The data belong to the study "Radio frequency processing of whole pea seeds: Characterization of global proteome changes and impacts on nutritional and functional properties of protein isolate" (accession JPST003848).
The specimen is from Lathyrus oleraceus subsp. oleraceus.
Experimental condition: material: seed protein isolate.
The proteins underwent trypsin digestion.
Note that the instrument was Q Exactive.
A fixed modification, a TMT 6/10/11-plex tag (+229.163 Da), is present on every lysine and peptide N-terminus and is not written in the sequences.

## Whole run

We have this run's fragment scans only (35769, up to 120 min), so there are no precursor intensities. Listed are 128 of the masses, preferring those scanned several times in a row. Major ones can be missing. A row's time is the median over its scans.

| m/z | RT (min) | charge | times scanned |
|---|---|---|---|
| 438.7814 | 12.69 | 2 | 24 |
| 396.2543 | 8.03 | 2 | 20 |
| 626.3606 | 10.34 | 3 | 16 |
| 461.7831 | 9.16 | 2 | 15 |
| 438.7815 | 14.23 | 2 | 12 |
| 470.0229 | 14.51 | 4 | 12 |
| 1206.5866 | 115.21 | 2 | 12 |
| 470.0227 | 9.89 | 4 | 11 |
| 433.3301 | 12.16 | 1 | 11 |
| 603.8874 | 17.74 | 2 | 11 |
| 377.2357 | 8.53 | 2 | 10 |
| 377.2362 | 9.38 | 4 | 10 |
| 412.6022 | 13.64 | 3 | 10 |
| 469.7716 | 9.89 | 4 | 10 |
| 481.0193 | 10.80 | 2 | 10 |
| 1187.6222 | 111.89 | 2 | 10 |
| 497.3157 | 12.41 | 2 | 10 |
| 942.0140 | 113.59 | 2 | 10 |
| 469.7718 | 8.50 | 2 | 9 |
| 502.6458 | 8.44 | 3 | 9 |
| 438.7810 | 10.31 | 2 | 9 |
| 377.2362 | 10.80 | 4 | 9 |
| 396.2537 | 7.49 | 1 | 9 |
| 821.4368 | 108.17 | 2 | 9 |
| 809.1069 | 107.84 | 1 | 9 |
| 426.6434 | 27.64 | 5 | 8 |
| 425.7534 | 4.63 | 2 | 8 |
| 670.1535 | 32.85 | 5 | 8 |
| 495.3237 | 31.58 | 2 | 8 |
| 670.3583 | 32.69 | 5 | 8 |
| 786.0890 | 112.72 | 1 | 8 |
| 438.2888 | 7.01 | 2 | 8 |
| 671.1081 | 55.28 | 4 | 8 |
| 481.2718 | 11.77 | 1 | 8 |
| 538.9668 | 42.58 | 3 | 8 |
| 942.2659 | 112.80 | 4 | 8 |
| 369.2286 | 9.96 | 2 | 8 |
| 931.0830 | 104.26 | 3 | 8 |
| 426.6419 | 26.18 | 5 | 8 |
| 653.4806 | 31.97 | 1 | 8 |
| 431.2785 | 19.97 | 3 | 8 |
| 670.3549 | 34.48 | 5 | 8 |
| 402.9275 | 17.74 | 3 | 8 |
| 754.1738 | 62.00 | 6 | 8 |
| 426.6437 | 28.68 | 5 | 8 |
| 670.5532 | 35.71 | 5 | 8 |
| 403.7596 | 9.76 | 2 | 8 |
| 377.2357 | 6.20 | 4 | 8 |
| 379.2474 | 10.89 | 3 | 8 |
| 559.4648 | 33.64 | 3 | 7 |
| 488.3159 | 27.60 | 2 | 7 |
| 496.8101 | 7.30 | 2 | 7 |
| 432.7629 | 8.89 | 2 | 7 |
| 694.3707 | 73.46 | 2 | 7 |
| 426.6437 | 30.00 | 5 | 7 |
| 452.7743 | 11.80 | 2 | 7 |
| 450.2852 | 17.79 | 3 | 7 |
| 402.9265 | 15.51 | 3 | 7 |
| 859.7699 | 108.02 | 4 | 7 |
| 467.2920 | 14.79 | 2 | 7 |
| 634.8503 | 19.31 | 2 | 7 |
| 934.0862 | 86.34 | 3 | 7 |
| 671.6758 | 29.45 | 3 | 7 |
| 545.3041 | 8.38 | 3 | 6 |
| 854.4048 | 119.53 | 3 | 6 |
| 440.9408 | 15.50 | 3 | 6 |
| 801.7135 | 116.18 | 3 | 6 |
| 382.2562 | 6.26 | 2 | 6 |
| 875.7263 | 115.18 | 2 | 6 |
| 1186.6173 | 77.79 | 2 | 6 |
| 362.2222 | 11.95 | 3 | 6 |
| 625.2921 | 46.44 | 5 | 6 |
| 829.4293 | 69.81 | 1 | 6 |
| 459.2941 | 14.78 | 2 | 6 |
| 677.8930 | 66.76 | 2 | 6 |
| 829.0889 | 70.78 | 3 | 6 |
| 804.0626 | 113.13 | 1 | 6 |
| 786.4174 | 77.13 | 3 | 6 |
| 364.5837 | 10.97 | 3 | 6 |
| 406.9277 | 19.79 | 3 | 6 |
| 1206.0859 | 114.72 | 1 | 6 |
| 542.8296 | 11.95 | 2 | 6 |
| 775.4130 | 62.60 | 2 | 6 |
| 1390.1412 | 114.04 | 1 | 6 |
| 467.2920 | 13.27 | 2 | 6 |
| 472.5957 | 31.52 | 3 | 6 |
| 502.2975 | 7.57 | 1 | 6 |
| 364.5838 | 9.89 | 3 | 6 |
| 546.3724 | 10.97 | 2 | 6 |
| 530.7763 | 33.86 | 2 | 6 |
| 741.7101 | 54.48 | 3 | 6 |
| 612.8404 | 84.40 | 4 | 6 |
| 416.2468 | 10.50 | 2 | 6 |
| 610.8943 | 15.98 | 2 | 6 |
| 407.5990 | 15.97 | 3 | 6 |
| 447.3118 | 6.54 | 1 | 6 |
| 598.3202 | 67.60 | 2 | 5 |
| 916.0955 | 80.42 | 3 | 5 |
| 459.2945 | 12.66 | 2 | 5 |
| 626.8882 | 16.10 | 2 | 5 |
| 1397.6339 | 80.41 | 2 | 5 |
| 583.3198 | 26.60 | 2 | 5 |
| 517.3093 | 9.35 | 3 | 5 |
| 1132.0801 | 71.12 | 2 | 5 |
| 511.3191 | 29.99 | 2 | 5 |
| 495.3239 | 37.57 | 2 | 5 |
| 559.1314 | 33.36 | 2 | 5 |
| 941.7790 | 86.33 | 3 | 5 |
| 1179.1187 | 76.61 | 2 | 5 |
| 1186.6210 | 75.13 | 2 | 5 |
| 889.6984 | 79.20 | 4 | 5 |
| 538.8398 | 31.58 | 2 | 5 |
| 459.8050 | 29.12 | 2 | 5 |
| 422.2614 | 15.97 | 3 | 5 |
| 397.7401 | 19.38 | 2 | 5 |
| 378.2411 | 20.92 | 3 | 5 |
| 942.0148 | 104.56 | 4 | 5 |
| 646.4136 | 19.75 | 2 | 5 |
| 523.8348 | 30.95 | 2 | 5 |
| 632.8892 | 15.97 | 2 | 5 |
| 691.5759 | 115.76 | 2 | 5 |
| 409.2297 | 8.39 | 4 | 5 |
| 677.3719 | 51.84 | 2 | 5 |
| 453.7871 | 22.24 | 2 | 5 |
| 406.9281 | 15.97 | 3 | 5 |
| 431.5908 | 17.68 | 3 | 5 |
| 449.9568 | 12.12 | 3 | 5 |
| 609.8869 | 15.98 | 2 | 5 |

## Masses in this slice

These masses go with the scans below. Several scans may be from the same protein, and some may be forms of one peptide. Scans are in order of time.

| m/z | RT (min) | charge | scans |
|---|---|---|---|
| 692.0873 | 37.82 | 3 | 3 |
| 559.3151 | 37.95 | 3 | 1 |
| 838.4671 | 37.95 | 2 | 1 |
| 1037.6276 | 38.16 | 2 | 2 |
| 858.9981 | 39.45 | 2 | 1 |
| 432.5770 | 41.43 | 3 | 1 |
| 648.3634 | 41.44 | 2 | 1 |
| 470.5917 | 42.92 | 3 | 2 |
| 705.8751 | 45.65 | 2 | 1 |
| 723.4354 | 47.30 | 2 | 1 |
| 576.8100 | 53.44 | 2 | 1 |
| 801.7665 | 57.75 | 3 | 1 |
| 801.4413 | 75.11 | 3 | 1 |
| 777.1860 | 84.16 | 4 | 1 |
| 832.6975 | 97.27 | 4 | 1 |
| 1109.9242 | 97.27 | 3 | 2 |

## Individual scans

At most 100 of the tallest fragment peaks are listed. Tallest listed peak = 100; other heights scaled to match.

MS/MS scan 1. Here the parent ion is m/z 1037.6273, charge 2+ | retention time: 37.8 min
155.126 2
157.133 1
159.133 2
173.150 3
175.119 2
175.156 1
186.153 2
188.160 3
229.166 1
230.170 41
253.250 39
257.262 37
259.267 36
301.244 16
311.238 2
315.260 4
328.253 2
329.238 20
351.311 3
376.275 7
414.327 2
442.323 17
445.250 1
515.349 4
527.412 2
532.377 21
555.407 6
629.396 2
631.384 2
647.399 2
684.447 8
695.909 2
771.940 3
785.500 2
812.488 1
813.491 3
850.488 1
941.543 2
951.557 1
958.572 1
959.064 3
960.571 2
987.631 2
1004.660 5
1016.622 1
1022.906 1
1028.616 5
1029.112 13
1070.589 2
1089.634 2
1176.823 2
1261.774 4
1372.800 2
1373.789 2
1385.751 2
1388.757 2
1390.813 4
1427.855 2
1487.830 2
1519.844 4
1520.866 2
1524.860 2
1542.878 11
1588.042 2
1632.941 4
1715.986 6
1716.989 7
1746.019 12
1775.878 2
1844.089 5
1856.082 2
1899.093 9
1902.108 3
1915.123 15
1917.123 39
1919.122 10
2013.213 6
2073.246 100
Top hit: VLLEEQEKDRK
Certainty: 99%
Protein: Convicilin (cvc, Q9M3X6)
Assignments: cleaved tag (230.170); a1 (301.244); b1 (329.238); y1 (376.275); a2 (414.327); b2 (442.323); y2-NH3 (515.349); a3 (527.412); y2 (532.377); b3 (555.407); y3-H2O (629.396); y6 2+ (631.384); y3 (647.399); b4 (684.447); y7 2+ (695.909); b9 2+ (771.940); a5 (785.500); b5 (813.491); b6 (941.543); y4-NH3 (987.631); y4 (1004.660); precursor-H2O 2+ (1028.616); precursor-NH3 2+ (1029.112); b7 (1070.589); y6 (1261.774); y7-H2O (1372.800); y7-NH3 (1373.789); y7 (1390.813); b8 (1427.855); y8 (1519.844); b9-H2O (1524.860); b9 (1542.878); y9 (1632.941); y10 (1746.019)

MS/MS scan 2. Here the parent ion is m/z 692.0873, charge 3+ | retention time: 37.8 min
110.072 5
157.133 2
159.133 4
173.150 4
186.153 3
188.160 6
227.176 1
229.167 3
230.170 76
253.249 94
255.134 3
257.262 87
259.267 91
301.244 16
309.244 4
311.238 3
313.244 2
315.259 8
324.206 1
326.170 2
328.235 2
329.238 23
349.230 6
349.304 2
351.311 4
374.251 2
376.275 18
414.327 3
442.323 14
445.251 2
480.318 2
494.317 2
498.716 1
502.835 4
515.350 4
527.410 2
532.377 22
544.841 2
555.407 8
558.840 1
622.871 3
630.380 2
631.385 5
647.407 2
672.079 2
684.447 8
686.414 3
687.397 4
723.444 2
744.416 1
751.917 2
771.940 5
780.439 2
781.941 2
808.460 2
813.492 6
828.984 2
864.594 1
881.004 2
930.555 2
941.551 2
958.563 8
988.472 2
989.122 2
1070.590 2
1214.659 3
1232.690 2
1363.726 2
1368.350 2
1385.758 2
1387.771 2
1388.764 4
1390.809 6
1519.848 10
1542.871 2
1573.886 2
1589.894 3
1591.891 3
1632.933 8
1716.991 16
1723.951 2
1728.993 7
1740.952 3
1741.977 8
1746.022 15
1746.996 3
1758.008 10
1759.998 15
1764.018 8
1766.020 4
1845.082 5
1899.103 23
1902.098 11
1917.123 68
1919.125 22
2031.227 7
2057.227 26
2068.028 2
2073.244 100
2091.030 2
Same neutral mass as scan 1, in a different charge state and at about the same time. Shared peaks include that scan's y1, y2, y3, y6 2+, y7, y8, y9 and y10.
Top hit: VLLEEQEKDRK
Certainty: 99%
Protein: Convicilin (cvc, Q9M3X6)
Assignments: cleaved tag (230.170); a1 (301.244); y3 2+ (324.206); b1 (329.238); y1 (376.275); a2 (414.327); b2 (442.323); y4-NH3 2+ (494.317); y4 2+ (502.835); y2-NH3 (515.350); a3 (527.410); y2 (532.377); b3 (555.407); y5-NH3 2+ (558.840); y6-NH3 2+ (622.871); y3-NH3 (630.380); y6 2+ (631.385); y3 (647.407); b4 (684.447); precursor-NH3 3+ (686.414); y7-NH3 2+ (687.397); y8-NH3 2+ (751.917); b9 2+ (771.940); y9-NH3 2+ (808.460); b5 (813.492); b6 (941.551); b7 (1070.590); y7 (1390.809); y8 (1519.848); b9 (1542.871); y9 (1632.933); y10-NH3 (1728.993); y10 (1746.022)

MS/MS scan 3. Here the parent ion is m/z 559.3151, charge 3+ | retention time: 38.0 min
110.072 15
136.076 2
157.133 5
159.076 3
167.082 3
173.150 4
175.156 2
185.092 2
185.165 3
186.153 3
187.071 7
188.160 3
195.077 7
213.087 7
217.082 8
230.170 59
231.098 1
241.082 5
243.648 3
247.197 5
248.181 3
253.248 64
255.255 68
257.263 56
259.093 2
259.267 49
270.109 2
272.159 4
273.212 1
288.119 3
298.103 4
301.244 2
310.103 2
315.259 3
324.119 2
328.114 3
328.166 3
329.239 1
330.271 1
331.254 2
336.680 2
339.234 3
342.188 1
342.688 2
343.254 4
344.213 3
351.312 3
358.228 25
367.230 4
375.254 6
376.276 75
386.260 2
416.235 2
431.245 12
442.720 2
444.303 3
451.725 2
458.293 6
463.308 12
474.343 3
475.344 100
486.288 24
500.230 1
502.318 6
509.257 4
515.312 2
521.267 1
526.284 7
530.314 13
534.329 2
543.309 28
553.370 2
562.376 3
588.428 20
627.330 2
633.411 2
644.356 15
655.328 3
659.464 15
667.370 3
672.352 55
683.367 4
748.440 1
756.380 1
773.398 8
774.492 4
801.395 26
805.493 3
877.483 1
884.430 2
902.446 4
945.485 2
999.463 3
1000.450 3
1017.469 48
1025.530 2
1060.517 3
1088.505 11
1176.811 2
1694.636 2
Top hit: QQGEETDAIVK
Certainty: 99%
Protein: Convicilin (cvc, Q9M3X6)
Assignments: internal-GE-CO (159.076); internal-GE (187.071); internal-ET-H2O (213.087); internal-TD (217.082); cleaved tag (230.170); internal-ET (231.098); internal-EE-H2O (241.082); internal-EE (259.093); internal-TDA-H2O (270.109); internal-TDA (288.119); b1 (358.228); y1 (376.276); a2 (458.293); y2 (475.344); b2 (486.288); a3 (515.312); b3-NH3 (526.284); b3 (543.309); y3 (588.428); a4 (644.356); b4-NH3 (655.328); y4 (659.464); b4 (672.352); a5 (773.398); y5 (774.492); b5 (801.395); b6-H2O (884.430); b6 (902.446); b7-H2O (999.463); b7-NH3 (1000.450); b7 (1017.469); a8 (1060.517); b8 (1088.505)

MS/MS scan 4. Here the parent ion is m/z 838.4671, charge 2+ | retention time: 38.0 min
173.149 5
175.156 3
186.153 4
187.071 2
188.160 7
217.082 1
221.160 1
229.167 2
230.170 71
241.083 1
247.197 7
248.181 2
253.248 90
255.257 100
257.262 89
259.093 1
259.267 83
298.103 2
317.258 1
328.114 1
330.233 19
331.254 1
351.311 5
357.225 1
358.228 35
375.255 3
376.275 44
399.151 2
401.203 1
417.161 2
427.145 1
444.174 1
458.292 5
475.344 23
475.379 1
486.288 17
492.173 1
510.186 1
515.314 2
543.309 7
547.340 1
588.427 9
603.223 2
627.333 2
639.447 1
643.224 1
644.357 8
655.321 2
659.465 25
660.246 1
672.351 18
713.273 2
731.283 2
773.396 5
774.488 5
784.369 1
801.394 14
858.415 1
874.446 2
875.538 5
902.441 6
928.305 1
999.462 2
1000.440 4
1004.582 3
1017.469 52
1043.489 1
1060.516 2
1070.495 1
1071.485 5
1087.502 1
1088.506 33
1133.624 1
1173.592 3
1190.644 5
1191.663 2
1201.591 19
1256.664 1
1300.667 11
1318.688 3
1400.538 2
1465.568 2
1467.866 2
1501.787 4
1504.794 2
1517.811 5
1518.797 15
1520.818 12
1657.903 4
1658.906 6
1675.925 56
Same neutral mass as scan 3, at another charge and at about the same time. Shared peaks include that scan's b6, b7, b8, y1, y2, y3, y4 and y5.
Top hit: QQGEETDAIVK
Certainty: 99%
Protein: Convicilin (cvc, Q9M3X6)
Assignments: cleaved tag (230.170); a1 (330.233); b1 (358.228); y1 (376.275); internal-TDAI (401.203); internal-GEET (417.161); internal-QGEE (444.174); a2 (458.292); y2 (475.344); b2 (486.288); a3 (515.314); b3 (543.309); y3 (588.427); a4 (644.357); b4-NH3 (655.321); y4 (659.465); b4 (672.351); a5 (773.396); y5 (774.488); b5-NH3 (784.369); b5 (801.394); a6 (874.446); y6 (875.538); b6 (902.441); b7-H2O (999.462); b7-NH3 (1000.440); y7 (1004.582); b7 (1017.469); a8 (1060.516); b8-H2O (1070.495); b8-NH3 (1071.485); b8 (1088.506); y8 (1133.624); a9 (1173.592); y9 (1190.644); b9 (1201.591); b10 (1300.667); precursor (1675.925)

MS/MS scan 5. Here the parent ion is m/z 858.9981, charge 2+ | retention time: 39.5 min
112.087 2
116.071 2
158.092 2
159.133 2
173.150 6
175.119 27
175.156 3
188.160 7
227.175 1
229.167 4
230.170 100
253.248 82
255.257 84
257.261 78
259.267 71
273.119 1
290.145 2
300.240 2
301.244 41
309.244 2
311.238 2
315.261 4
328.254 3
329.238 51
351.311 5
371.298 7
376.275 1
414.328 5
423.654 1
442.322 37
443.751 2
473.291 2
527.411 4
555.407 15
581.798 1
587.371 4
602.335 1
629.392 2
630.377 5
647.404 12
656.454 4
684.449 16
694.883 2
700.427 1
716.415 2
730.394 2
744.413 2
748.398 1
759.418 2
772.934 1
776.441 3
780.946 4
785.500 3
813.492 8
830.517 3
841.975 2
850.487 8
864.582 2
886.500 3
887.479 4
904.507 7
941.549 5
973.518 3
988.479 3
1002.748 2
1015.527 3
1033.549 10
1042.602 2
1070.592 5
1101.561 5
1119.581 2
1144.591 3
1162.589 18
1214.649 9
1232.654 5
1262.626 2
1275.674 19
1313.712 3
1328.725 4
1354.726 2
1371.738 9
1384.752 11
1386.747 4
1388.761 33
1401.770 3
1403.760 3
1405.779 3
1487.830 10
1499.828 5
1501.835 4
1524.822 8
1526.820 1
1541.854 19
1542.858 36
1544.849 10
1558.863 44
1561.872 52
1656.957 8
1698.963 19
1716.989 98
Relative to scan 1, the neutral mass is about 357.26 Da lighter. The peaks in common include that scan's b1, b2, b3, b4, b5, b6 and b7. Moved by the same mass: scan 1's y2 to 175.119 (y1 here), y3 to 290.145 (y2 here), y4 to 647.404 (y3 here), y6 to 904.507 (y5 here), y7 to 1033.549 (y6 here).
Top hit: VLLEEQEKDR
Certainty: 99%
Protein: Convicilin (cvc, Q9M3X6)
Assignments: imm R-NH3 (112.087); y1-NH3 (158.092); y1 (175.119); cleaved tag (230.170); y2-NH3 (273.119); y2 (290.145); a1 (301.244); b1 (329.238); a2 (414.328); b2 (442.322); y5-H2O 2+ (443.751); a3 (527.411); b3 (555.407); y7 2+ (581.798); internal-EKD (602.335); y3-H2O (629.392); y3-NH3 (630.377); y3 (647.404); a4 (656.454); b4 (684.449); y9 2+ (694.883); internal-QEKD (730.394); internal-EQEK (744.413); y4-NH3 (759.418); y4 (776.441); a5 (785.500); b5 (813.492); precursor-NH3 2+ (850.487); y5-H2O (886.500); y5-NH3 (887.479); y5 (904.507); b6 (941.549); y6-H2O (1015.527); y6 (1033.549); a7 (1042.602); b7 (1070.592); y7 (1162.589); y8 (1275.674); y9-NH3 (1371.738); y9 (1388.761); precursor (1716.989)

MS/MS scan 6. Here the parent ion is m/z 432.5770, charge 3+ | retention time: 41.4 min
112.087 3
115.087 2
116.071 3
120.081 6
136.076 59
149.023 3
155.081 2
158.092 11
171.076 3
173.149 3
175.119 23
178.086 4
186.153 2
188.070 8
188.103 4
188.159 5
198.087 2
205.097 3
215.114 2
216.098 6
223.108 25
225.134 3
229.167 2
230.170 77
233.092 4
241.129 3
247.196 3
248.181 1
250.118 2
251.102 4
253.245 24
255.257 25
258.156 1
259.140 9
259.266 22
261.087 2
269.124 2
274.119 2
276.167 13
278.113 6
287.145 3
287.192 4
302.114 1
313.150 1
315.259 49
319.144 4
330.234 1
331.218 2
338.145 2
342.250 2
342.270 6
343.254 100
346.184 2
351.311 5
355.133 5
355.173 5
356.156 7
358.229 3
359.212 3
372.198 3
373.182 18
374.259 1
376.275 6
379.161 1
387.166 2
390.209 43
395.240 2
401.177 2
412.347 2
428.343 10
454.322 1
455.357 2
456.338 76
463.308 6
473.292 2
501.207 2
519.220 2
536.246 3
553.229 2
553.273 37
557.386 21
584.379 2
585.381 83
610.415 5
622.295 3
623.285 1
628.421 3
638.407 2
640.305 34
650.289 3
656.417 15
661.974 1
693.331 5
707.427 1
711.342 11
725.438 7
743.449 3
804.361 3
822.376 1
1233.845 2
Top hit: ILEASYNTR
Certainty: 99%
Protein: Convicilin (cvc, Q9M3X6)
Assignments: imm R-NH3 (112.087); imm Y (136.076); y1-NH3 (158.092); y1 (175.119); internal-NT-CO (188.103); internal-NT-H2O (198.087); internal-NT (216.098); internal-SY-CO (223.108); cleaved tag (230.170); internal-SY-H2O (233.092); internal-YN-CO (250.118); internal-SY (251.102); y2-H2O (258.156); y2-NH3 (259.140); y2 (276.167); internal-YN (278.113); a1 (315.259); b1 (343.254); y3-H2O (372.198); y3-NH3 (373.182); internal-YNT (379.161); y3 (390.209); a2 (428.343); b2 (456.338); y4-NH3 (536.246); y4 (553.273); a3 (557.386); b3 (585.381); y5-H2O (622.295); y5-NH3 (623.285); a4 (628.421); b4-H2O (638.407); y5 (640.305); b4 (656.417); y6-H2O (693.331); y6 (711.342); b5-H2O (725.438); b5 (743.449); y7-H2O (822.376)

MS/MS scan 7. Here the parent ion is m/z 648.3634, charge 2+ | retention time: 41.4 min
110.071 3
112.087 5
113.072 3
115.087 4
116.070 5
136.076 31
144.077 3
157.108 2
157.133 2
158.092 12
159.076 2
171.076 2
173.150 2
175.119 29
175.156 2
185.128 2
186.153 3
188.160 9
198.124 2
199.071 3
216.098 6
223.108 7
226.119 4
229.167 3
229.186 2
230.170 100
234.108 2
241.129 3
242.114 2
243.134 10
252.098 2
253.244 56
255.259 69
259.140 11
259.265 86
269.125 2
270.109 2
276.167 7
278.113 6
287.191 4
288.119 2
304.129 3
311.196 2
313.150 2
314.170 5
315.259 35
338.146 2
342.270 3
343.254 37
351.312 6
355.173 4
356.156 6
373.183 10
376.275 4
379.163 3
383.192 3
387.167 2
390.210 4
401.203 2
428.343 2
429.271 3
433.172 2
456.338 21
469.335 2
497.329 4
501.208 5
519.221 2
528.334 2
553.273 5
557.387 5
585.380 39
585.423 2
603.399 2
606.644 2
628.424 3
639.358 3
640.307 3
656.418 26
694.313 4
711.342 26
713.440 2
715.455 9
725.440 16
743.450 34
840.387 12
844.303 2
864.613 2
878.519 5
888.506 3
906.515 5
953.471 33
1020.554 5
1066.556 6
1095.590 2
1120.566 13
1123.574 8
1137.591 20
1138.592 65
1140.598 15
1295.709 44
The same neutral mass as scan 6, in a different charge state and at about the same time. The peaks in common include that scan's b4, b5, y1, y2, y3, y4, y5 and y6.
Top hit: ILEASYNTR
Certainty: 99%
Protein: Convicilin (cvc, Q9M3X6)
Assignments: imm R-NH3 (112.087); imm Y (136.076); y1-H2O (157.108); y1-NH3 (158.092); y1 (175.119); cleaved tag (230.170); y2-NH3 (259.140); internal-EAS-H2O (270.109); y2 (276.167); internal-EAS (288.119); internal-LEA (314.170); a1 (315.259); b1 (343.254); y3-NH3 (373.183); internal-YNT (379.163); y3 (390.210); internal-LEAS (401.203); a2 (428.343); b2 (456.338); y4 (553.273); a3 (557.387); b3 (585.380); a4 (628.424); precursor-H2O 2+ (639.358); y5 (640.307); b4 (656.418); y6-NH3 (694.313); y6 (711.342); a5 (715.455); b5-H2O (725.440); b5 (743.450); y7 (840.387); a6 (878.519); b6-H2O (888.506); b6 (906.515); y8 (953.471); b7 (1020.554); precursor (1295.709)

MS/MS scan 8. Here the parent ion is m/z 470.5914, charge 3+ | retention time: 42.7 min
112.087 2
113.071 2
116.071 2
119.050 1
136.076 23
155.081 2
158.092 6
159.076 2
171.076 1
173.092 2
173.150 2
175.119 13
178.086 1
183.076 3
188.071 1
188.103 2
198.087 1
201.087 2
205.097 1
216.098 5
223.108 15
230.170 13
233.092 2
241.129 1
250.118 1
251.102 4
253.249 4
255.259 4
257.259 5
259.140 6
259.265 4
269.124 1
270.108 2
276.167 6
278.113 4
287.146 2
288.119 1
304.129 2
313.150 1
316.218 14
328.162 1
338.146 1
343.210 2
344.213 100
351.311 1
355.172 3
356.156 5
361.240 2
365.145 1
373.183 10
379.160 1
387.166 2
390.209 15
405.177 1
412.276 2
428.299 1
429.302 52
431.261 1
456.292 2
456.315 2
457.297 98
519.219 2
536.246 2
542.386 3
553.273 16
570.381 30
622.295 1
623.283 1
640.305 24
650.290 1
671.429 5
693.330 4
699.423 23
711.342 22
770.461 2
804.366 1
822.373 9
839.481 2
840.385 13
Against scan 7, the neutral mass is about 114.04 Da heavier. Recurring here: that scan's y1, y2, y3, y4, y5, y6 and y7. Moved by the same mass: scan 7's b1 to 457.297 (b2 here), b2 to 570.381 (b3 here), b3 to 699.423 (b4 here), b4 to 770.461 (b5 here).
Top hit: NILEASYNTR
Certainty: 99%
Protein: Convicilin (cvc, Q9M3X6)
Assignments: imm R-NH3 (112.087); imm Y (136.076); y1-NH3 (158.092); internal-AS (159.076); internal-EA-CO (173.092); y1 (175.119); internal-EA-H2O (183.076); internal-NT-CO (188.103); internal-NT-H2O (198.087); internal-EA (201.087); internal-NT (216.098); internal-SY-CO (223.108); cleaved tag (230.170); internal-SY-H2O (233.092); internal-YN-CO (250.118); internal-SY (251.102); y2-NH3 (259.140); internal-EAS-H2O (270.108); y2 (276.167); internal-YN (278.113); internal-EAS (288.119); a1 (316.218); b1 (344.213); internal-SYN (365.145); y3-NH3 (373.183); internal-YNT (379.160); y3 (390.209); a2 (429.302); b2 (457.297); y4-NH3 (536.246); a3 (542.386); y4 (553.273); b3 (570.381); y5-H2O (622.295); y5-NH3 (623.283); y5 (640.305); a4 (671.429); y6-H2O (693.330); b4 (699.423); y6 (711.342); b5 (770.461); y7-H2O (822.373); b6-H2O (839.481); y7 (840.385)

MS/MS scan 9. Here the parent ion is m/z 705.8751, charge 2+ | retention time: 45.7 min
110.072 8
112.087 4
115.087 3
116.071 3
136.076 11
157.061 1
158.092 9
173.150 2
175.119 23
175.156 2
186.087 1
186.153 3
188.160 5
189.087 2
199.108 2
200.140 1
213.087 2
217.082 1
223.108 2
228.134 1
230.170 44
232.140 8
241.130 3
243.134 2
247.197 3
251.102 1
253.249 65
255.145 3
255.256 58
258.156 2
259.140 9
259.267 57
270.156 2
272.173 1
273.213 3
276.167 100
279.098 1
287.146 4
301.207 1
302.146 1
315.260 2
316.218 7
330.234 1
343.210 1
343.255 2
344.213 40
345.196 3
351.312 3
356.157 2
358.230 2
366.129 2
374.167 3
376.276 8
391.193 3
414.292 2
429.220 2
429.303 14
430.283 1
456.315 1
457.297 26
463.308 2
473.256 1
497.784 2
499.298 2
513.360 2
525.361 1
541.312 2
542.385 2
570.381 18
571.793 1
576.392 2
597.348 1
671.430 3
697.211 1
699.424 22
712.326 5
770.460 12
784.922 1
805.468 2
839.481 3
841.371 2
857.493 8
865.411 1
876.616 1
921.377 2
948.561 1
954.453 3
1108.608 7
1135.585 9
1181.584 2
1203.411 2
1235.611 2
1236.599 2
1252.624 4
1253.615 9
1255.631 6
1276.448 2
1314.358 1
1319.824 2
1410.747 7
Against scan 8, this peptide measures about 0.98 Da heavier. Shared peaks include that scan's b1, b2, b3, b4, b5, y1 and y2. Shifted by that mass: that scan's y3 to 391.193, y6 to 712.326, y7 to 841.371.
Top hit: NILEASYN(+0.98)TR
Certainty: 99%
Protein: Convicilin (cvc, Q9M3X6)
Assignments: imm R-NH3 (112.087); imm Y (136.076); y1-NH3 (158.092); y1 (175.119); internal-N(+0.98)T-CO (189.087); internal-N(+0.98)T (217.082); internal-SY-CO (223.108); cleaved tag (230.170); internal-LE (243.134); internal-SY (251.102); y2-H2O (258.156); y2-NH3 (259.140); y2 (276.167); internal-YN(+0.98) (279.098); a1 (316.218); b1 (344.213); internal-SYN(+0.98) (366.129); y3-NH3 (374.167); y3 (391.193); a2 (429.303); b2 (457.297); a3 (542.385); b3 (570.381); a4 (671.430); b4 (699.424); y6 (712.326); b5 (770.460); b6-H2O (839.481); y7 (841.371); b6 (857.493); y8 (954.453); b8 (1135.585); precursor (1410.747)

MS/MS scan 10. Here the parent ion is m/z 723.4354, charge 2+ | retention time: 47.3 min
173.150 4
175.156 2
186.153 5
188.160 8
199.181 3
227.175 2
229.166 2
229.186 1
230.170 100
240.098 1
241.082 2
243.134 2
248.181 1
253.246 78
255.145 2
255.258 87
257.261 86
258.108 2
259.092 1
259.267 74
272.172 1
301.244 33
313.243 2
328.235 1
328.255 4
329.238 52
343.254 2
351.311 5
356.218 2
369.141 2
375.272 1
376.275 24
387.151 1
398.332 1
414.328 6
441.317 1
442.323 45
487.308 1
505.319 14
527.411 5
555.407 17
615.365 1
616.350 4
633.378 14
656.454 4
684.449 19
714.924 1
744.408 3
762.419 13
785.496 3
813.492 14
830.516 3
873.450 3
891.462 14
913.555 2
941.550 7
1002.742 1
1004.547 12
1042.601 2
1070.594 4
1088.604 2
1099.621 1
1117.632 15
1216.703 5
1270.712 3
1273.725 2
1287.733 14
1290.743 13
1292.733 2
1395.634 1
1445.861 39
Compared with scan 5, the neutral mass is about 271.13 Da lighter. Shared peaks include scan 5's b1, b2, b3, b4, b5, b6 and b7. Moved by the same mass: that scan's y3 to 376.275 (y1 here), y4 to 505.319 (y2 here), y5 to 633.378 (y3 here), y6 to 762.419 (y4 here), y7 to 891.462 (y5 here).
Top hit: VLLEEQEK
Certainty: 99%
Protein: Convicilin (cvc, Q9M3X6) (or a close relative)
Assignments: cleaved tag (230.170); a1 (301.244); b1 (329.238); internal-LLE (356.218); internal-EEQ-H2O (369.141); y1 (376.275); internal-EEQ (387.151); a2 (414.328); b2 (442.323); y2-H2O (487.308); y2 (505.319); a3 (527.411); b3 (555.407); y3-H2O (615.365); y3-NH3 (616.350); y3 (633.378); a4 (656.454); b4 (684.449); precursor-NH3 2+ (714.924); y4-H2O (744.408); y4 (762.419); a5 (785.496); b5 (813.492); y5-H2O (873.450); y5 (891.462); a6 (913.555); b6 (941.550); y6 (1004.547); a7 (1042.601); b7 (1070.594); y7-H2O (1099.621); y7 (1117.632); precursor (1445.861)

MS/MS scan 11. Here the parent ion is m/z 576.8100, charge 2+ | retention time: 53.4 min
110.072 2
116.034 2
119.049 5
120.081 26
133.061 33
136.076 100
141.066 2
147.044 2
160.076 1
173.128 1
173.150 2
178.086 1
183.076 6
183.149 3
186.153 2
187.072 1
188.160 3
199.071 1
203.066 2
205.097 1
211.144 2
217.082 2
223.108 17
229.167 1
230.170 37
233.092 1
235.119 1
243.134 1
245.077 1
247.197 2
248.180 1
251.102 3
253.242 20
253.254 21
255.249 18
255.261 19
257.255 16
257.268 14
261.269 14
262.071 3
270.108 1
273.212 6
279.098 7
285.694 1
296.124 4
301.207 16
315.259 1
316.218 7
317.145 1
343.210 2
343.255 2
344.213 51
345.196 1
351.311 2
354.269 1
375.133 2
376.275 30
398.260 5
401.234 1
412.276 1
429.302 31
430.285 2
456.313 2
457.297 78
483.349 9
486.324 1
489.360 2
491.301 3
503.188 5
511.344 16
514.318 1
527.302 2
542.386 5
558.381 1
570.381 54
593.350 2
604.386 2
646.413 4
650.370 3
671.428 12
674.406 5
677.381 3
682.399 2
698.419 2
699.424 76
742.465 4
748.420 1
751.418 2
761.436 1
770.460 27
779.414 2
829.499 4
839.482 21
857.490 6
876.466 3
Relative to scan 8, this peptide measures about 257.15 Da lighter. Shared peaks include that scan's b1, b2, b3, b4 and b5. Shifted by that mass: that scan's y3 to 133.061 (y1 here), y4 to 296.124 (y2 here).
Top hit: NILEASYN
Certainty: 99%
Protein: Convicilin (cvc, Q9M3X6)
Assignments: y1-NH3 (116.034); y1 (133.061); imm Y (136.076); internal-SY-CO (223.108); cleaved tag (230.170); internal-SY-H2O (233.092); internal-LE (243.134); internal-SY (251.102); y2-NH3 (279.098); y2 (296.124); a1 (316.218); b1 (344.213); a2 (429.302); b2 (457.297); a3 (542.386); b3 (570.381); a4 (671.428); b4-NH3 (682.399); b4 (699.424); a5 (742.465); b5 (770.460); a6 (829.499); b6-H2O (839.482); b6 (857.490)

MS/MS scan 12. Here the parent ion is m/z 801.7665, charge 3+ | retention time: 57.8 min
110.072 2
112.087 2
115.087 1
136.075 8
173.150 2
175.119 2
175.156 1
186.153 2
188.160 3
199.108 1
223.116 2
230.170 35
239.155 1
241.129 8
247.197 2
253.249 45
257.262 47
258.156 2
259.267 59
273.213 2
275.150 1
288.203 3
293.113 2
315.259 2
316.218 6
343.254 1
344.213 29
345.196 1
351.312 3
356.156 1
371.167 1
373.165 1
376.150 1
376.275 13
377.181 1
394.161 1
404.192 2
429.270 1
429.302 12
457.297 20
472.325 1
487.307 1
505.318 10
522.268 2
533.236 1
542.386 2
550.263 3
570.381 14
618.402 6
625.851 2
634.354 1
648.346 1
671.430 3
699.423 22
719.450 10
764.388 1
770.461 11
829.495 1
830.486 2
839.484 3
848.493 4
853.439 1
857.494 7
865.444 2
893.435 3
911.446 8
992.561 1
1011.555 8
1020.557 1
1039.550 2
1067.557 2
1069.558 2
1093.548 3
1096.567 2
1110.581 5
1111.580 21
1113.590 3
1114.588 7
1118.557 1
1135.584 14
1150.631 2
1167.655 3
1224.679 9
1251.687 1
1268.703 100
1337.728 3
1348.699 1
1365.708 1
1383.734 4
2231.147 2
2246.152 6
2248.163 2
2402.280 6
Relative to scan 9, this peptide measures about 992.54 Da heavier. The peaks in common include scan 9's b1, b2, b3, b4, b5, b6 and b8. Moved by the same mass: that scan's y1 to 1167.655 (y7 here), y2 to 1268.703 (y8 here), y3 to 1383.734 (y9 here).
Top hit: NILEASYN(+0.98)TRYETIEK
Certainty: 99%
Protein: Convicilin (cvc, Q9M3X6)
Assignments: imm R-NH3 (112.087); imm Y (136.075); cleaved tag (230.170); internal-TR (258.156); internal-YE (293.113); a1 (316.218); b1 (344.213); internal-YET-H2O (376.150); y1 (376.275); internal-YET (394.161); a2 (429.302); b2 (457.297); y2-H2O (487.307); y2 (505.318); a3 (542.386); internal-TRYE (550.263); b3 (570.381); y3 (618.402); y8-H2O 2+ (625.851); a4 (671.430); b4 (699.423); y4 (719.450); b5 (770.461); a6 (829.495); y5-H2O (830.486); b6-H2O (839.484); y5 (848.493); b6 (857.494); a7 (992.561); y6 (1011.555); b7 (1020.557); b8-NH3 (1118.557); b8 (1135.584); y7-NH3 (1150.631); y7 (1167.655); y8-NH3 (1251.687); y8 (1268.703); y9 (1383.734)

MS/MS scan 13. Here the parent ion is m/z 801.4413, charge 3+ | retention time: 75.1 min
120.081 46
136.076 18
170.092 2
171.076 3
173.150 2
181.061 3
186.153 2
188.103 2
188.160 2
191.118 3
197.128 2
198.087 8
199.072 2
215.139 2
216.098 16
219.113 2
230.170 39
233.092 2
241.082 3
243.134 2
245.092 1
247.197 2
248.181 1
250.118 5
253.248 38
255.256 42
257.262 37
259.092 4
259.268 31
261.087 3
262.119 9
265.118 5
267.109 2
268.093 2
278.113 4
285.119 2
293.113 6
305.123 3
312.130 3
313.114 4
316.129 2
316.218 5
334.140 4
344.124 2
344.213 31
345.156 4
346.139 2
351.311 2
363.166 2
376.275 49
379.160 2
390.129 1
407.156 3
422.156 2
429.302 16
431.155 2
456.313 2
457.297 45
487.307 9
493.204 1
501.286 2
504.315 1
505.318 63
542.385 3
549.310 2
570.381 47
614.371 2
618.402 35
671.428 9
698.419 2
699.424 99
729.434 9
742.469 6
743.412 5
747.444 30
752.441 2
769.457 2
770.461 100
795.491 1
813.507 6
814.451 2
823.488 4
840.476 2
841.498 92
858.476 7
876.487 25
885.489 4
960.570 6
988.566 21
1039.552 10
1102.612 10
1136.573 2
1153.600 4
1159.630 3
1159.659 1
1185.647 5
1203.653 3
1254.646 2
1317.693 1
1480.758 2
Relative to scan 12, this peptide measures about 0.98 Da lighter. Shared peaks include that scan's b1, b2, b3, b4, b5, y1, y2 and y3.
Top hit: NILEASYNTRYETIEK
Certainty: 50%
Also possible: NILEASYNTRYTEIEK [45%]
Protein: Convicilin (cvc, Q9M3X6), if the peptide is right
Assignments, assuming the first: imm Y (136.076); internal-NT-CO (188.103); internal-TI-H2O (197.128); internal-NT-H2O (198.087); internal-TI (215.139); internal-NT (216.098); cleaved tag (230.170); internal-LE (243.134); internal-YN-CO (250.118); internal-YE-CO (265.118); internal-YN (278.113); internal-YE (293.113); a1 (316.218); b1 (344.213); y1 (376.275); internal-YNT (379.160); a2 (429.302); b2 (457.297); y2-H2O (487.307); y2 (505.318); a3 (542.385); b3 (570.381); y3 (618.402); a4 (671.428); b4 (699.424); a5 (742.469); b5 (770.461)

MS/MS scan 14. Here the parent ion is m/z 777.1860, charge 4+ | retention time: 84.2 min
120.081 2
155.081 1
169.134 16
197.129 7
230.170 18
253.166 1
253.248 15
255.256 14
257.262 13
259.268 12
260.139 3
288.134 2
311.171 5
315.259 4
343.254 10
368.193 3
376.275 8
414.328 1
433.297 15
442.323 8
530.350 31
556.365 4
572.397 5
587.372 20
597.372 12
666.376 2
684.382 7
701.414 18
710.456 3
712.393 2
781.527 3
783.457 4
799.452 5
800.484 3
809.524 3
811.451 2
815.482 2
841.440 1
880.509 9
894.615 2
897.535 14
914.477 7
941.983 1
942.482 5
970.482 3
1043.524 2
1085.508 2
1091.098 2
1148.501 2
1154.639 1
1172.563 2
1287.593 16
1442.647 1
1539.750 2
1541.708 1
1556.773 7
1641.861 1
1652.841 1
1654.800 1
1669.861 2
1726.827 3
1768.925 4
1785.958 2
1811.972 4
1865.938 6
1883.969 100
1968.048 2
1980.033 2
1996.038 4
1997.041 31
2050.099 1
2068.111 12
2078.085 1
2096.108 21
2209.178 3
Top hit: LVNQDDEEDLRLVDLVIPVNGPGK
Certainty: 99%
Protein: Convicilin (cvc, Q9M3X6)
Assignments: internal-GP (155.081); internal-PV-CO (169.134); internal-PV (197.129); cleaved tag (230.170); internal-PVN (311.171); a1 (315.259); b1 (343.254); internal-PVNG (368.193); y1 (376.275); a2 (414.328); y2 (433.297); b2 (442.323); y3 (530.350); b3 (556.365); y4 (587.372); y5-NH3 (684.382); y5 (701.414); y6-NH3 (783.457); b5 (799.452); y6 (800.484); y7-NH3 (880.509); y7 (897.535); b6 (914.477); b14 2+ (942.482); b7 (1043.524); b8 (1172.563); b9 (1287.593); b11-NH3 (1539.750); b11 (1556.773); a12 (1641.861); b12-NH3 (1652.841); b12 (1669.861); b13 (1768.925); b14-H2O (1865.938); b14 (1883.969); b15 (1997.041); a16 (2068.111); b16-H2O (2078.085); b16 (2096.108); b17 (2209.178)

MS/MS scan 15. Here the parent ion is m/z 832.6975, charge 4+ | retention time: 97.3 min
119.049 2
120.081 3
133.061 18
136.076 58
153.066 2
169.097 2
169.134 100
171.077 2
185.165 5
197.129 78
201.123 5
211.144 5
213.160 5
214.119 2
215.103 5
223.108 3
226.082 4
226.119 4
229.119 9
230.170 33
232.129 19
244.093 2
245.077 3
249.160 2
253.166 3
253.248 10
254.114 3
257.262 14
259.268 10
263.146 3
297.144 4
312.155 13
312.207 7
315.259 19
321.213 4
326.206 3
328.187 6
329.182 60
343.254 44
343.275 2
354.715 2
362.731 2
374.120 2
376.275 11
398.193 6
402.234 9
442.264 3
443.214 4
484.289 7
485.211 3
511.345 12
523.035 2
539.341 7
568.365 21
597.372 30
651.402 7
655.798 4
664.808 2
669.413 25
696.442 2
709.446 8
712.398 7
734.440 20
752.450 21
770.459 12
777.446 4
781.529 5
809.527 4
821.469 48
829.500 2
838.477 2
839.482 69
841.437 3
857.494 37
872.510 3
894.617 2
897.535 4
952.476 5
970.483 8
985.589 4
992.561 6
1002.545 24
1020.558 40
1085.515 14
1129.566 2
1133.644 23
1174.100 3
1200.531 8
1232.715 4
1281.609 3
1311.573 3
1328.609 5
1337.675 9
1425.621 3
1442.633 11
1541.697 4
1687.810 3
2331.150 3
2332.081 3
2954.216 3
Top hit: LPAGTTSYLVNQDDEEDLRLVDLVIPVN
Certainty: 99%
Protein: Convicilin (cvc, Q9M3X6)
Assignments: y1 (133.061); imm Y (136.076); internal-PA (169.097); internal-PV-CO (169.134); internal-LV-CO (185.165); internal-PV (197.129); internal-DL-CO (201.123); internal-IP (211.144); internal-LV (213.160); y2-H2O (214.119); y2-NH3 (215.103); internal-PAG (226.119); internal-DL (229.119); cleaved tag (230.170); y2 (232.129); internal-QD (244.093); internal-DE (245.077); y3-NH3 (312.155); a1 (315.259); internal-LVD (328.187); y3 (329.182); b1 (343.254); internal-DEE (374.120); y4 (442.264); internal-RLVD (484.289); b3 (511.345); b4 (568.365); b5-H2O (651.402); b5 (669.413); b6-H2O (752.450); b6 (770.459); a7 (829.500); b7-H2O (839.482); b7 (857.494); a8 (992.561); b8-H2O (1002.545); b8 (1020.558); b9 (1133.644); b10 (1232.715); b22 2+ (1337.675)

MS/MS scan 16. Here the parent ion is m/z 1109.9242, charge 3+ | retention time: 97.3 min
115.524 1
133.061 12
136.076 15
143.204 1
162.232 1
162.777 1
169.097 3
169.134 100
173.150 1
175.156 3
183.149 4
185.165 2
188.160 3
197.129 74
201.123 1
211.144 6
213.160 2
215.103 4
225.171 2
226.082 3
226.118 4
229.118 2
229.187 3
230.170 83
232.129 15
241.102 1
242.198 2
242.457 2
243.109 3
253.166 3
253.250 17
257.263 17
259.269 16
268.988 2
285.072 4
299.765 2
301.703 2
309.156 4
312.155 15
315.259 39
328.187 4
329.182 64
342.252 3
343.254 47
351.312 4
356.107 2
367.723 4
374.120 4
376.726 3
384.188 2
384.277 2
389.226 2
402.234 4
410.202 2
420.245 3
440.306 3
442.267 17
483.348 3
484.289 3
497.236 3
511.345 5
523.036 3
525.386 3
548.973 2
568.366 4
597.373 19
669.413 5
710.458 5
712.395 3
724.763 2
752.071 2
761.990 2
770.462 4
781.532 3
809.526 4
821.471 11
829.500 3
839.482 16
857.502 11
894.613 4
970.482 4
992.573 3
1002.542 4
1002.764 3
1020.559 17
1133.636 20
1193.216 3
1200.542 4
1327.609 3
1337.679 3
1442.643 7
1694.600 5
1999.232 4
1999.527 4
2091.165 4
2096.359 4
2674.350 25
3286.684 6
The same neutral mass as scan 15, at another charge and at about the same time. The peaks in common include scan 15's b7, b8, b9, b22 2+, y1, y2, y3 and y4.
Top hit: LPAGTTSYLVNQDDEEDLRLVDLVIPVN
Certainty: 99%
Protein: Convicilin (cvc, Q9M3X6)
Assignments: y1 (133.061); imm Y (136.076); y2-NH3 (215.103); internal-PAG (226.118); cleaved tag (230.170); y2 (232.129); y3-NH3 (312.155); a1 (315.259); internal-LVD (328.187); y3 (329.182); b1 (343.254); internal-DEE-H2O (356.107); internal-DEE (374.120); b2 (440.306); y4 (442.267); a3 (483.348); internal-RLVD (484.289); b3 (511.345); b4 (568.366); b5 (669.413); b6 (770.462); a7 (829.500); b7-H2O (839.482); b7 (857.502); b8-H2O (1002.542); b8 (1020.559); b9 (1133.636); b22 2+ (1337.679); b22 (2674.350)

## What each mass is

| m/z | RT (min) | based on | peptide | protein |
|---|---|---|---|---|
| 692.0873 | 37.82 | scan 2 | VLLEEQEKDRK | cvc |
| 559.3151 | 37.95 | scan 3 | QQGEETDAIVK | cvc |
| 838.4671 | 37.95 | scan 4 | QQGEETDAIVK | cvc |
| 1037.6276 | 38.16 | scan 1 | VLLEEQEKDRK | cvc |
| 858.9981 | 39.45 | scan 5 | VLLEEQEKDR | cvc |
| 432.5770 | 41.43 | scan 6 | ILEASYNTR | cvc |
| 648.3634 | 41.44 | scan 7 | ILEASYNTR | cvc |
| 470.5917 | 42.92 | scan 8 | NILEASYNTR | cvc |
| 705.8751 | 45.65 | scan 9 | NILEASYN(+0.98)TR | cvc |
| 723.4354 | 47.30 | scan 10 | VLLEEQEK | cvc (or a close relative) |
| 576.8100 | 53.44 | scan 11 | NILEASYN | cvc |
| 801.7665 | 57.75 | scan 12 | NILEASYN(+0.98)TRYETIEK | cvc |
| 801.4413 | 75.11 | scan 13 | NILEASYNTRYETIEK (uncertain) | cvc, if the peptide is right |
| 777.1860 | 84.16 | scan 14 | LVNQDDEEDLRLVDLVIPVNGPGK | cvc |
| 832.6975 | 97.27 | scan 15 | LPAGTTSYLVNQDDEEDLRLVDLVIPVN | cvc |
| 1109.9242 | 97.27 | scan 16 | LPAGTTSYLVNQDDEEDLRLVDLVIPVN | cvc |

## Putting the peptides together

- Scans 1, 2, 3, 4, 5, 6, 7, 8, 9, 10, 11, 12, 14, 15 and 16: 10 peptides of Convicilin (cvc, Q9M3X6). These scans cover residues 294-325, 345-371 and 374-384 of its 613 residues. 1 of the peptides could also come from a close relative. Scan 13 may belong here too.